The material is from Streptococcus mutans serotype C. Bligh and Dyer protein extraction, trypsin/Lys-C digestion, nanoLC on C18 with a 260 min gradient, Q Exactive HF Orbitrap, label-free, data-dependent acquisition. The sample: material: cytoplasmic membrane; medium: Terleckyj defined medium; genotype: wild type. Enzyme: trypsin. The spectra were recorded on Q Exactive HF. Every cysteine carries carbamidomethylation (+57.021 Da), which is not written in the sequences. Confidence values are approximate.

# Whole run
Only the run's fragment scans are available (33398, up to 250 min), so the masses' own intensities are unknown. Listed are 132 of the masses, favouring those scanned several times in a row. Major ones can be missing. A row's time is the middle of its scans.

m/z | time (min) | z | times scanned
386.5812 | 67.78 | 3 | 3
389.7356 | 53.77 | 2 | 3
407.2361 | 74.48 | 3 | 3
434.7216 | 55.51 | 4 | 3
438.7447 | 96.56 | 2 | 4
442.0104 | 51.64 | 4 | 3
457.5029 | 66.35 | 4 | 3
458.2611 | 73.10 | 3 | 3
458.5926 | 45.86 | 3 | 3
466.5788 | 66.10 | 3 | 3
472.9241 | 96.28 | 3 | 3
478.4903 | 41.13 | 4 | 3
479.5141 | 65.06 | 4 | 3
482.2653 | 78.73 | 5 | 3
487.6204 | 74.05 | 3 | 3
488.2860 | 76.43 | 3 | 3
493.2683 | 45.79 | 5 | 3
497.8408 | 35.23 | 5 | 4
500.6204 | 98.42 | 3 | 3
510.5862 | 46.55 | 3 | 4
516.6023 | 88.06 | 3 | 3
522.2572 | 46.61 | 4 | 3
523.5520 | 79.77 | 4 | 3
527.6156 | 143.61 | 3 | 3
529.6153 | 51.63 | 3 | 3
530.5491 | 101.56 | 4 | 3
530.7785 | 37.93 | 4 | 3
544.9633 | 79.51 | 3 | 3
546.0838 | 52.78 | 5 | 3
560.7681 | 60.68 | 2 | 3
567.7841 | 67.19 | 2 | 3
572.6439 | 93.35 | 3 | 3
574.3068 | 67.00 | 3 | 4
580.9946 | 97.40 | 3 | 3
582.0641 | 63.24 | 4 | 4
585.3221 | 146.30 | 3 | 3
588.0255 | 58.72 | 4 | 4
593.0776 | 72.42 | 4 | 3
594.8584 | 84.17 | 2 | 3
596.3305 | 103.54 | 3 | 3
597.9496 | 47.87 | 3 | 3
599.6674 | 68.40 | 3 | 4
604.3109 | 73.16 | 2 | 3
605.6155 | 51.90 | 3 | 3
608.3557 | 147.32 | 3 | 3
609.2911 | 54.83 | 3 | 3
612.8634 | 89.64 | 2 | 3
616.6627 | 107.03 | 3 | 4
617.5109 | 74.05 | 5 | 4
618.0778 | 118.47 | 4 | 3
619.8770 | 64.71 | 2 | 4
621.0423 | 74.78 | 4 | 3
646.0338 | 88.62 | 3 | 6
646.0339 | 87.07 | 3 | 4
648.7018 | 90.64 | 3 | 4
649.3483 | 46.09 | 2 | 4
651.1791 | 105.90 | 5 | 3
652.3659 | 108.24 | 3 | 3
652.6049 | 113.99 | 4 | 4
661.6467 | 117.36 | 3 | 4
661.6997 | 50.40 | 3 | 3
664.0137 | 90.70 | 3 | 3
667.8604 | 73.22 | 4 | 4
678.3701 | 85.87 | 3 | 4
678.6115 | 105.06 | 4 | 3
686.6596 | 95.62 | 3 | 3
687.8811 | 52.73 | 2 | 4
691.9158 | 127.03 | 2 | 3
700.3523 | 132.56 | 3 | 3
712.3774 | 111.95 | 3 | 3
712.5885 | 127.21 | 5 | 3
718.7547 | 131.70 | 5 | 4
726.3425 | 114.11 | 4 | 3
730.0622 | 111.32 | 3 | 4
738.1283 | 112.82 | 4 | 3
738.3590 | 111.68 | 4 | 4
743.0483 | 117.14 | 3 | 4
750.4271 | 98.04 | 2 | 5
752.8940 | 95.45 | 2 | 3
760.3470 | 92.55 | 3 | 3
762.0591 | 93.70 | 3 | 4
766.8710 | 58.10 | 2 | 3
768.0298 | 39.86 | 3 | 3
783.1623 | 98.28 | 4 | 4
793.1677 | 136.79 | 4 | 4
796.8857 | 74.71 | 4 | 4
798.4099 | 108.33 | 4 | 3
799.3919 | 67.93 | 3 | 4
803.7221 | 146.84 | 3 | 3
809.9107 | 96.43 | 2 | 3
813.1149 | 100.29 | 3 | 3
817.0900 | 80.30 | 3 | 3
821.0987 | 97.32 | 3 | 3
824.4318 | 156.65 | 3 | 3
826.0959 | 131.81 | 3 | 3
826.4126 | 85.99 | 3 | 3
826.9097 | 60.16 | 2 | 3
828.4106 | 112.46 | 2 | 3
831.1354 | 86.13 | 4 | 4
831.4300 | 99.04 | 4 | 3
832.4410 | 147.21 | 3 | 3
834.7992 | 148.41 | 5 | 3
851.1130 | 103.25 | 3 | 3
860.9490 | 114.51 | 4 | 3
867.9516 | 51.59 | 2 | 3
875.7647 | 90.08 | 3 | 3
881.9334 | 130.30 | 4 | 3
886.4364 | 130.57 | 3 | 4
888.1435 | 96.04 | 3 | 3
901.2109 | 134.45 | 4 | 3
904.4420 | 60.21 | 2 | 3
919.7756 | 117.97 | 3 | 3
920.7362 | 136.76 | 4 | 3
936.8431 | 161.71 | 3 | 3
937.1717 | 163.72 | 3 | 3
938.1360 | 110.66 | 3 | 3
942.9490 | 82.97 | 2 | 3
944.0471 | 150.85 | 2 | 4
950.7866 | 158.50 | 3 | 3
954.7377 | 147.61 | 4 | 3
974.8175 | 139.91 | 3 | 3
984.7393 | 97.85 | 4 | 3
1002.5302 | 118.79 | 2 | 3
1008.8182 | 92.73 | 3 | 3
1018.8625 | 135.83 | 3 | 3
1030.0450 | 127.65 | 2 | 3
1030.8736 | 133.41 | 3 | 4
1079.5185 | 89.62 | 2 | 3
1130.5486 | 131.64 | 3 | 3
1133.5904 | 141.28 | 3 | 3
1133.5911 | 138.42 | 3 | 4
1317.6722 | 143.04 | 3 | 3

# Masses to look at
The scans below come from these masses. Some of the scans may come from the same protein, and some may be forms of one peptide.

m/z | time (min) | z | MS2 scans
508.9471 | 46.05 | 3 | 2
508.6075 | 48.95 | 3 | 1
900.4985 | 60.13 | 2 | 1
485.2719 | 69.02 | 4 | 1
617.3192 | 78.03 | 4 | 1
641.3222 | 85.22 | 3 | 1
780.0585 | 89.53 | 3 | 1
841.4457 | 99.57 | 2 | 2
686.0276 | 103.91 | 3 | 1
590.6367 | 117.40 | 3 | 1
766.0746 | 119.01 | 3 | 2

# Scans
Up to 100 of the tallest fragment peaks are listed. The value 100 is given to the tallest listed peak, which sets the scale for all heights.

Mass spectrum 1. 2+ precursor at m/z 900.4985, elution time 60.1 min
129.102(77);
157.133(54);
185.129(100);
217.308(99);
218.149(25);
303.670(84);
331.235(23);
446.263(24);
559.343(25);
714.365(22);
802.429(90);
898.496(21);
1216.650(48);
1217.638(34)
Proposed sequence: ALVNGKDTVVGADIDLAK with an M+1 precursor, probability 90%
From: Amino acid transporter, amino acid-binding protein (SMU_817, Q8DUS9)
Peak labels:
185.129,b2
802.429,y8
129.102,y1-H2O
157.133,a2
1216.650,y12
559.343,y5
218.149,y2
446.263,y4
331.235,y3
898.496,b9

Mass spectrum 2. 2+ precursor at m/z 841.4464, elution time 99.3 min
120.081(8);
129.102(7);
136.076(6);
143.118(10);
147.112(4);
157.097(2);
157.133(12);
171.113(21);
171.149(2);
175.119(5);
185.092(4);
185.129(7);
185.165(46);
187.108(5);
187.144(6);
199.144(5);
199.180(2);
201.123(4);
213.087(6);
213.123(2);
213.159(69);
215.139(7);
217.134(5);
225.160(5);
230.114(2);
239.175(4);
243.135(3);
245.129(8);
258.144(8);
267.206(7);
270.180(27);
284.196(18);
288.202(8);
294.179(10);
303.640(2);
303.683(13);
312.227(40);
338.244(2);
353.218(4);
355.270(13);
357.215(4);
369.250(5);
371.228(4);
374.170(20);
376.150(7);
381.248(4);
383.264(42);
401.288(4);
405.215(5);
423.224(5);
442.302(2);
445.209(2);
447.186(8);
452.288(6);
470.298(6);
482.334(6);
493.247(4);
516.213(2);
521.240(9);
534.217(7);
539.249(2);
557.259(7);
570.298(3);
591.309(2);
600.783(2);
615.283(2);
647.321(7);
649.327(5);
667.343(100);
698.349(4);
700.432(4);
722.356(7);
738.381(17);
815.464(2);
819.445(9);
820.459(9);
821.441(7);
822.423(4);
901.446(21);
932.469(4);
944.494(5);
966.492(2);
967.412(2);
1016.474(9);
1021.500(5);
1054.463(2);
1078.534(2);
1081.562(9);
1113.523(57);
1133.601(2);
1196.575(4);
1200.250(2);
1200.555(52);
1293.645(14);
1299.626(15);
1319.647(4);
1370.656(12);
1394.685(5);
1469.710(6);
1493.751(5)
Proposed sequence: LVVAVSPDYAPFEFK, probability 99%
From: Amino acid transporter, amino acid-binding protein (SMU_817, Q8DUS9)
Peak labels:
667.343,y5
213.159,b2
1113.523,y9
1200.555,y10
185.165,a2
383.264,b4
312.227,b3
270.180,int VVA
901.446,y7
171.113,int VA
374.170,int PFE
738.381,y6
1299.626,y11
355.270,a4
1370.656,y12
294.179,y2
143.118,int VA-CO
521.240,int PFEF
1016.474,y8
245.129,int PF
120.081,F immonium
258.144,int AVS
447.186,int PDYA
129.102,y1-H2O
376.150,int PDY
557.259,y9^2+
1469.710,y13
136.076,Y immonium
482.334,b5
213.087,int PD
649.327,y5-H2O
423.224,y3
405.215,y3-H2O
199.144,int VV
187.108,int VS
217.134,int PF-CO
944.494,b9
369.250,int VVAV
147.112,y1
357.215,int VAVS
185.092,int SP
570.298,y4
600.783,y10^2+
157.097,int SP-CO
445.209,int APFE
171.149,int VV-CO
Likely also present: AITQDGSIEIVTPDHEDALDILR [z=3] - y1 175.119, b2 185.129, y2 288.202, y3 401.288, y6 700.432, y7 815.464, y9 1081.562, y11 1293.645, y12 1394.685, y13 1493.751

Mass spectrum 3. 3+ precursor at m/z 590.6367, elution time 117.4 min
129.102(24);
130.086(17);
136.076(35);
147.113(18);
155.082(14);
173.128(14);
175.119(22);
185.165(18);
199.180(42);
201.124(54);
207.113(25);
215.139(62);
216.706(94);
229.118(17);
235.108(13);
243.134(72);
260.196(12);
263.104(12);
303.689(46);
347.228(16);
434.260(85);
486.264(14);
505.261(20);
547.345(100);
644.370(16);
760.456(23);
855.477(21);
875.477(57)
Proposed sequence: LELSSMSFDNVLSSLK, probability 99%
From: Amino acid transporter, amino acid-binding protein (SMU_817, Q8DUS9)
Peak labels:
547.345,y5
434.260,y4
243.134,b2
215.139,a2
875.477,y8
201.124,int LS
207.113,int SF-CO
129.102,y1-H2O
760.456,y7
147.113,y1
130.086,y1-NH3
347.228,y3
173.128,int LS-CO
235.108,int SF
260.196,y2
263.104,int FD

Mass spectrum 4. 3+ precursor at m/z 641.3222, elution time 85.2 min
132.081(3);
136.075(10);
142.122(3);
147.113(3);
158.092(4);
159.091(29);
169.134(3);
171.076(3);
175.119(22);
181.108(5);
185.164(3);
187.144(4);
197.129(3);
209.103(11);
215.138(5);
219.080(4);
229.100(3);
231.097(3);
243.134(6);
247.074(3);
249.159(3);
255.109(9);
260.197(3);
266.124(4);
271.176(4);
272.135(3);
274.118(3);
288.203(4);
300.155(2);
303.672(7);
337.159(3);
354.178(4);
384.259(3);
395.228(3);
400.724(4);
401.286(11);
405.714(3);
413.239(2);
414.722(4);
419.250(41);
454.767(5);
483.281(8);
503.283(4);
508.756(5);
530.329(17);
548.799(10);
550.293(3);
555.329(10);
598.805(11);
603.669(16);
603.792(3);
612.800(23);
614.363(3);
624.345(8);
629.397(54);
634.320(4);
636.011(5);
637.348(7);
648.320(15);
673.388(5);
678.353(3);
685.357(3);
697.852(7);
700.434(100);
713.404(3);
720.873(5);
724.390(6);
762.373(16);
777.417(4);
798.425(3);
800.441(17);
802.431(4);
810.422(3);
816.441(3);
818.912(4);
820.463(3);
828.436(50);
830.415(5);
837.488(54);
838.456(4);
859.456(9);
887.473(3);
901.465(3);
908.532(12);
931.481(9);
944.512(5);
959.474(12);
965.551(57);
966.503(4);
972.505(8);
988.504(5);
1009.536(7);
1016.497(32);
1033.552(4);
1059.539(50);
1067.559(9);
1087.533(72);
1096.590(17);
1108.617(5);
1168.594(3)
Proposed sequence: QSNITSLTSMGEAVNELK, probability 65% / none of these, probability 35%
From: Amino acid transporter, amino acid-binding protein (SMU_817, Q8DUS9), if the peptide is right
Peak labels:
859.456,y8
673.388,y6
802.431,y7
503.283,y4
147.113,y1
260.197,y2
Likely also present: DRVIASWMGAHAVELLR [z=3] - y1 175.119, b2 272.135, y2 288.203, y3 401.286, y4 530.329, b5 555.329, y5 629.397, y6 700.434, b7 828.436, y8 908.532, b8 959.474, y9 965.551, b9 1016.497, b10 1087.533, y10 1096.590

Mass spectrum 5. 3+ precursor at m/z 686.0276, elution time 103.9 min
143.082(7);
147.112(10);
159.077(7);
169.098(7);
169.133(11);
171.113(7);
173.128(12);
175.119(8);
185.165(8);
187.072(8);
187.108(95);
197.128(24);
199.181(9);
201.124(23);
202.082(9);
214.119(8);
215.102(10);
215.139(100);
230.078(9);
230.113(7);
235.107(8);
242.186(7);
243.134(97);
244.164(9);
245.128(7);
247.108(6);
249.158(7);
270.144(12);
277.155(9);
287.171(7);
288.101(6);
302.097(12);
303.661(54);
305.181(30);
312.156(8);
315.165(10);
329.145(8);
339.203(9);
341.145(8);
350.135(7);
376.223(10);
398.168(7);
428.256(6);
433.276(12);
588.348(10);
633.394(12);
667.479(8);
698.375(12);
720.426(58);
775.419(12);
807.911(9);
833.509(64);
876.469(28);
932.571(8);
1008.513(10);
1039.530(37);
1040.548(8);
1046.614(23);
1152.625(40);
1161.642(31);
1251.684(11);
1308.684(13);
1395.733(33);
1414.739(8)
Compared with scan 3, the neutral mass is about 286.17 Da heavier. The peaks in common include scan 3's b2 and y1. Moved by the same mass: scan 3's y3 to 633.394 (y6 here), y4 to 720.426 (y7 here), y5 to 833.509 (y8 here), y7 to 1046.614 (y10 here), y8 to 1161.642 (y11 here).
Proposed sequence: LELSSMSFDNVLSSLKTGK, probability 99%
From: Amino acid transporter, amino acid-binding protein (SMU_817, Q8DUS9)
Peak labels:
215.139,a2
243.134,b2
187.108,y2-NH3
833.509,y8
720.426,y7
1395.733,y13
1161.642,y11
305.181,y3
201.124,int LS
1046.614,y10
173.128,int LS-CO
633.394,y6
433.276,y4
698.375,y13^2+
147.112,y1
202.082,int DN-CO
230.078,int DN
214.119,int NV
329.145,int DNV
235.107,int SF
932.571,y9
242.186,int LK
159.077,int TG
287.171,y3-H2O
350.135,int SFD

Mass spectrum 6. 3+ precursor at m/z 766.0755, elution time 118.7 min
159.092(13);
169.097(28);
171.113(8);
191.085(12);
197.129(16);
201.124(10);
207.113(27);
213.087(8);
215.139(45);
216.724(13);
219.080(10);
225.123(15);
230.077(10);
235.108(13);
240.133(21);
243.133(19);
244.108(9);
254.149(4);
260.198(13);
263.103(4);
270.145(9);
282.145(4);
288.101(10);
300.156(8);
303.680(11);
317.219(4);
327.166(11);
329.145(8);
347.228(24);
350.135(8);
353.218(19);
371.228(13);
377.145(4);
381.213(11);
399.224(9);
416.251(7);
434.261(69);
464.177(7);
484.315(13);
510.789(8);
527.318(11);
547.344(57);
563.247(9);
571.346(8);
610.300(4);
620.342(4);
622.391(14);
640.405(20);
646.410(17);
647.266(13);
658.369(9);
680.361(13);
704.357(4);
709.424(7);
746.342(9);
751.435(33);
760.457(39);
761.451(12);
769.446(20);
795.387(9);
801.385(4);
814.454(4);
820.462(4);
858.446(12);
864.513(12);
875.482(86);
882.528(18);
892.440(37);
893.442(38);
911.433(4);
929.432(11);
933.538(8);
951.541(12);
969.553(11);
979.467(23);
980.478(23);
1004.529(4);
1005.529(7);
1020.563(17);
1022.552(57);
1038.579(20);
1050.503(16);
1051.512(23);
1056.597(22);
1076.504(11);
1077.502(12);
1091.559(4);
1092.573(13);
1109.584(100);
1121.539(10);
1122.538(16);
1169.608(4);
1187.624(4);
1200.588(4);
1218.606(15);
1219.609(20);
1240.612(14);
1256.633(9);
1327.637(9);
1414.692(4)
Against scan 3, the neutral mass is about 526.32 Da heavier. The peaks in common include scan 3's y2, y3, y4, y5, y7 and y8. Moved by the same mass: that scan's b2 to 769.446 (b7 here).
Proposed sequence: ELGVKLELSSMSFDNVLSSLK, probability 99%
From: Amino acid transporter, amino acid-binding protein (SMU_817, Q8DUS9)
Peak labels:
1109.584,y10
875.482,y8
434.261,y4
1022.552,y9
547.344,y5
215.139,a2
760.457,y7
751.435,b7-H2O
207.113,int SF-CO
347.228,y3
1056.597,b10
1038.579,b10-H2O
640.405,b6
769.446,b7
243.133,b2
882.528,b8
646.410,y6
225.123,b2-H2O
1240.612,y11
622.391,b6-H2O
235.108,int SF
484.315,int KLEL
260.198,y2
371.228,a4
191.085,int SM-CO
864.513,b8-H2O
858.446,y8-NH3
951.541,b9-H2O
381.213,b4-H2O
969.553,b9
527.318,b5
219.080,int SM
230.077,int DN
201.124,int LS
1327.637,y12
399.224,b4
350.135,int SFD
171.113,int LG
329.145,int DNV
300.156,b3
1005.529,y9-NH3
464.177,int SFDN
416.251,y4-H2O
1091.559,y10-H2O
1187.624,b11
282.145,b3-H2O
1004.529,y9-H2O
1169.608,b11-H2O
263.103,int FD
377.145,int FDN
1414.692,y13
Likely also present: WGISDIEAGFPAASPDSFEAVK [z=3] - b2 244.108, y3 317.219, y6 680.361, y7 795.387, y8 892.440, b9 929.432, y9 979.467, y10 1050.503, b10 1076.504, y11 1121.539, y12 1218.606

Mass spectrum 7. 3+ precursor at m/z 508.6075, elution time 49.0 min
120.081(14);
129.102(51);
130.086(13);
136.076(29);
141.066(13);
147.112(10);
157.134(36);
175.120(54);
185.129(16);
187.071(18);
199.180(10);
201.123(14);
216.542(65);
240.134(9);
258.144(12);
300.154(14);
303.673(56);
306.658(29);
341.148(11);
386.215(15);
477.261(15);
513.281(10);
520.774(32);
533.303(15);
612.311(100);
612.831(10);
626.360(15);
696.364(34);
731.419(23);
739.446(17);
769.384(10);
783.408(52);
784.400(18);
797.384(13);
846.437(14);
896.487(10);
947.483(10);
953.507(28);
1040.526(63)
Proposed sequence: ADIAISGLSYTKER, probability 99%
From: Amino acid transporter, amino acid-binding protein (SMU_817, Q8DUS9)
Peak labels:
1040.526,y9
175.120,y1
783.408,y6
696.364,y5
520.774,y9^2+
136.076,Y immonium
953.507,y8
187.071,b2
533.303,y4
477.261,y8^2+
300.154,b3
258.144,int ISG
612.831,y11^2+
896.487,y7
240.134,int ISG-H2O

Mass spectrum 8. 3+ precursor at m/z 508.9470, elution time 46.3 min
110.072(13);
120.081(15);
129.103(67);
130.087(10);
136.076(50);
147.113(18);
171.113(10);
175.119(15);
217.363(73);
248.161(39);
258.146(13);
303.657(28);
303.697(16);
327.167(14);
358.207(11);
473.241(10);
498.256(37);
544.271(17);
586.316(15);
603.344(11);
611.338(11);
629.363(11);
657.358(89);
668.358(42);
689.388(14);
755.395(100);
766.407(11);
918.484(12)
Proposed sequence: TGKADIAISGLSYTK, probability 99%
From: Amino acid transporter, amino acid-binding protein (SMU_817, Q8DUS9)
Peak labels:
755.395,y7
657.358,b7
129.103,y1-H2O
136.076,Y immonium
668.358,y6
248.161,y2
498.256,y4
147.113,y1
586.316,b6
258.146,int ISG
611.338,y5
358.207,b4
629.363,a7
130.087,y1-NH3
473.241,b5
171.113,int GL

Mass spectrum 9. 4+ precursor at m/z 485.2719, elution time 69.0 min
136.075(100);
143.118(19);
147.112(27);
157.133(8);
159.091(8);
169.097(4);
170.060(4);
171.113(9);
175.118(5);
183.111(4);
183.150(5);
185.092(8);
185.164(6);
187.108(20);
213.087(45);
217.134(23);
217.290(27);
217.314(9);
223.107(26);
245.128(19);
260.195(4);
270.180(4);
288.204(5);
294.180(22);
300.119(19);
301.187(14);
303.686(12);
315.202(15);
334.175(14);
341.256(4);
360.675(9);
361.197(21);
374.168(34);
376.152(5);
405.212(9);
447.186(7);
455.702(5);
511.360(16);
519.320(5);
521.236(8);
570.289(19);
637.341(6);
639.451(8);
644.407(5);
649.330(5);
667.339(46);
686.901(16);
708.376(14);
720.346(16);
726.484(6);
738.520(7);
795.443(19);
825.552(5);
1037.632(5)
Against scan 2, this peptide measures about 256.18 Da heavier. Shared peaks include that scan's y1, y2, y4 and y5. Shifted by that mass: that scan's b4 to 639.451 (b6 here), b5 to 738.520 (b7 here).
Proposed sequence: KKLVVAVSPDYAPFEFK, probability 99%
From: Amino acid transporter, amino acid-binding protein (SMU_817, Q8DUS9)
Peak labels:
136.075,Y immonium
667.339,y5
374.168,int PFE
147.112,y1
294.180,y2
570.289,y4
300.119,int SPD
334.175,y5^2+
405.212,y3-H2O
639.451,b6
521.236,int PFEF
738.520,b7
447.186,int PDYA
825.552,b8
519.320,b10^2+
1037.632,b10
649.330,y5-H2O
341.256,int KLV
270.180,int VVA

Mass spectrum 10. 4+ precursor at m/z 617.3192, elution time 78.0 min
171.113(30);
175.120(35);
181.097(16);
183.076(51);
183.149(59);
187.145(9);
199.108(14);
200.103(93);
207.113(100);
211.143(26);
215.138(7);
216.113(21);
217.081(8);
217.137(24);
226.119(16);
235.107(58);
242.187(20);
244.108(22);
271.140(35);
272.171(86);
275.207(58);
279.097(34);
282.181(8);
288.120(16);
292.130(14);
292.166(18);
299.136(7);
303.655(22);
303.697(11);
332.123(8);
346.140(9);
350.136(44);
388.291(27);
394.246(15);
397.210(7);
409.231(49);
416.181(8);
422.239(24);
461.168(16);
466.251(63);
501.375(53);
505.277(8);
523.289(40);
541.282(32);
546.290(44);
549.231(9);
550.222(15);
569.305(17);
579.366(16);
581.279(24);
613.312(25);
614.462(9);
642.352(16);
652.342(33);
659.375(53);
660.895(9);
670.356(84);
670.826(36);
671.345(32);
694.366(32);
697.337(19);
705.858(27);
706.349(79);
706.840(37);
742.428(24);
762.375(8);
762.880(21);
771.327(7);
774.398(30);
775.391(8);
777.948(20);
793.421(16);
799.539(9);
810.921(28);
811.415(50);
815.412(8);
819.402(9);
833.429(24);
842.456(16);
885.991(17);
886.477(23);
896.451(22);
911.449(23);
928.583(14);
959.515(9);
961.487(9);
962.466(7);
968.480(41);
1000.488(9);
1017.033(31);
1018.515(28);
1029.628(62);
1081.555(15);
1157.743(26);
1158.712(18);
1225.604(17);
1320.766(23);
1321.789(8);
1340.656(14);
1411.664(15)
Proposed sequence: AQAYDFSEAYYKTENAILIKK, probability 99%
From: Amino acid transporter, amino acid-binding protein (SMU_817, Q8DUS9)
Peak labels:
200.103,b2
1029.628,y9
275.207,y2
501.375,y4
183.076,b2-NH3
350.136,int AYD
271.140,b3
1017.033,y17^2+
388.291,y3
742.428,y12^2+
777.948,y13^2+
885.991,y15^2+
579.366,y10^2+
288.120,int SEA
928.583,y8
549.231,b5
959.515,y16^2+
614.462,y5
799.539,y7
660.895,y11^2+

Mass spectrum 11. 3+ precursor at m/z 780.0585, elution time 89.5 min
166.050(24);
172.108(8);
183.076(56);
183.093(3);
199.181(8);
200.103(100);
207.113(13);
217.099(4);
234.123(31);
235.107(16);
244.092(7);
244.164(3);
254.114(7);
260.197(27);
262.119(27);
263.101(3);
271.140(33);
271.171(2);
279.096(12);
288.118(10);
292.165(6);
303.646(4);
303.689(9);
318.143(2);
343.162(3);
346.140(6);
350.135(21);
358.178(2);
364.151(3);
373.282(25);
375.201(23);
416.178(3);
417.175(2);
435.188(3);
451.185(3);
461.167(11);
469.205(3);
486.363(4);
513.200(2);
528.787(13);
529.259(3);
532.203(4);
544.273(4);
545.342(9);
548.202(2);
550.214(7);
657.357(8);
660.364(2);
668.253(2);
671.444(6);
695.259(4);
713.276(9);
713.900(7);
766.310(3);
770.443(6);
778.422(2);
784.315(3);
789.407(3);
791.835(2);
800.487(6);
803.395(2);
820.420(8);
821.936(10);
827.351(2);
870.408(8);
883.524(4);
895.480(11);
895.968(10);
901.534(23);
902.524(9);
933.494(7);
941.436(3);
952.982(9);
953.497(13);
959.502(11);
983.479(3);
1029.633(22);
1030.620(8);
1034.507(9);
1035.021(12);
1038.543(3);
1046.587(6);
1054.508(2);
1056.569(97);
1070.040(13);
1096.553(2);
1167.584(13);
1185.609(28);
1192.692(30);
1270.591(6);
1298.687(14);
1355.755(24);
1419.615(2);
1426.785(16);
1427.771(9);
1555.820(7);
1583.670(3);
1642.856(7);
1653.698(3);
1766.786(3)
Relative to scan 10, this peptide measures about 128.09 Da lighter. Shared peaks include that scan's b2 and b3. Moved by the same mass: scan 10's y3 to 260.197 (y2 here), y4 to 373.282 (y3 here), y5 to 486.363 (y4 here), y7 to 671.444 (y6 here), y8 to 800.487 (y7 here).
Proposed sequence: AQAYDFSEAYYKTENAILIK, probability 99%
From: Amino acid transporter, amino acid-binding protein (SMU_817, Q8DUS9)
Peak labels:
200.103,b2
183.076,b2-NH3
271.140,b3
1192.692,y10
260.197,y2
373.282,y3
1355.755,y11
901.534,y8
1029.633,y9
350.135,int AYD
235.107,int AY
1426.785,y12
207.113,int AY-CO
1070.040,y18^2+
279.096,int YD
895.480,y15^2+
288.118,int SEA
821.936,y14^2+
952.982,y16^2+
1034.507,y17^2+
172.108,a2
244.092,int EN
1555.820,y13
1642.856,y14
254.114,b3-NH3
713.900,y12^2+
800.487,y7
346.140,int FSE-H2O
671.444,y6
292.165,int YK
532.203,b5-NH3
883.524,y8-H2O
486.363,y4
364.151,int FSE
416.178,int TENA
435.188,int FSEA
263.101,int DF
451.185,int SEAY
766.310,b7-NH3
1419.615,b12-H2O
778.422,y13^2+
513.200,int YDFS
417.175,b4-NH3
Likely also present: NFIEPGLEDLAVSR [z=2] - b2 262.119, b3 375.201, y5 545.342, y6 660.364, y7 789.407, y10 1056.569, y11 1185.609, y12 1298.687

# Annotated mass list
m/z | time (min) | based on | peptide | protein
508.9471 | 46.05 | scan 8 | TGKADIAISGLSYTK | Amino acid transporter, amino acid-binding protein (Q8DUS9)
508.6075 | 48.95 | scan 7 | ADIAISGLSYTKER | Amino acid transporter, amino acid-binding protein (Q8DUS9)
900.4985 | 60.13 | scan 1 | ALVNGKDTVVGADIDLAK with an M+1 precursor | Amino acid transporter, amino acid-binding protein (Q8DUS9)
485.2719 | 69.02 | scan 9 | KKLVVAVSPDYAPFEFK | Amino acid transporter, amino acid-binding protein (Q8DUS9)
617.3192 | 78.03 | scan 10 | AQAYDFSEAYYKTENAILIKK | Amino acid transporter, amino acid-binding protein (Q8DUS9)
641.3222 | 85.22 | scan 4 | QSNITSLTSMGEAVNELK (uncertain) | Amino acid transporter, amino acid-binding protein (Q8DUS9), if the peptide is right
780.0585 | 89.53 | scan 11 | AQAYDFSEAYYKTENAILIK | Amino acid transporter, amino acid-binding protein (Q8DUS9)
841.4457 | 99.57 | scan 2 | LVVAVSPDYAPFEFK | Amino acid transporter, amino acid-binding protein (Q8DUS9)
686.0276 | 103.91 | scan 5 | LELSSMSFDNVLSSLKTGK | Amino acid transporter, amino acid-binding protein (Q8DUS9)
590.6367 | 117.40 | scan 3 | LELSSMSFDNVLSSLK | Amino acid transporter, amino acid-binding protein (Q8DUS9)
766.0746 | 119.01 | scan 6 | ELGVKLELSSMSFDNVLSSLK | Amino acid transporter, amino acid-binding protein (Q8DUS9)

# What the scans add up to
- Scans 1, 2, 3, 5, 6, 7, 8, 9, 10 and 11: 10 peptides of Amino acid transporter, amino acid-binding protein (SMU_817, Q8DUS9). These scans cover residues 38-72 and 77-135 of its 271 residues. Scan 4 may belong here too.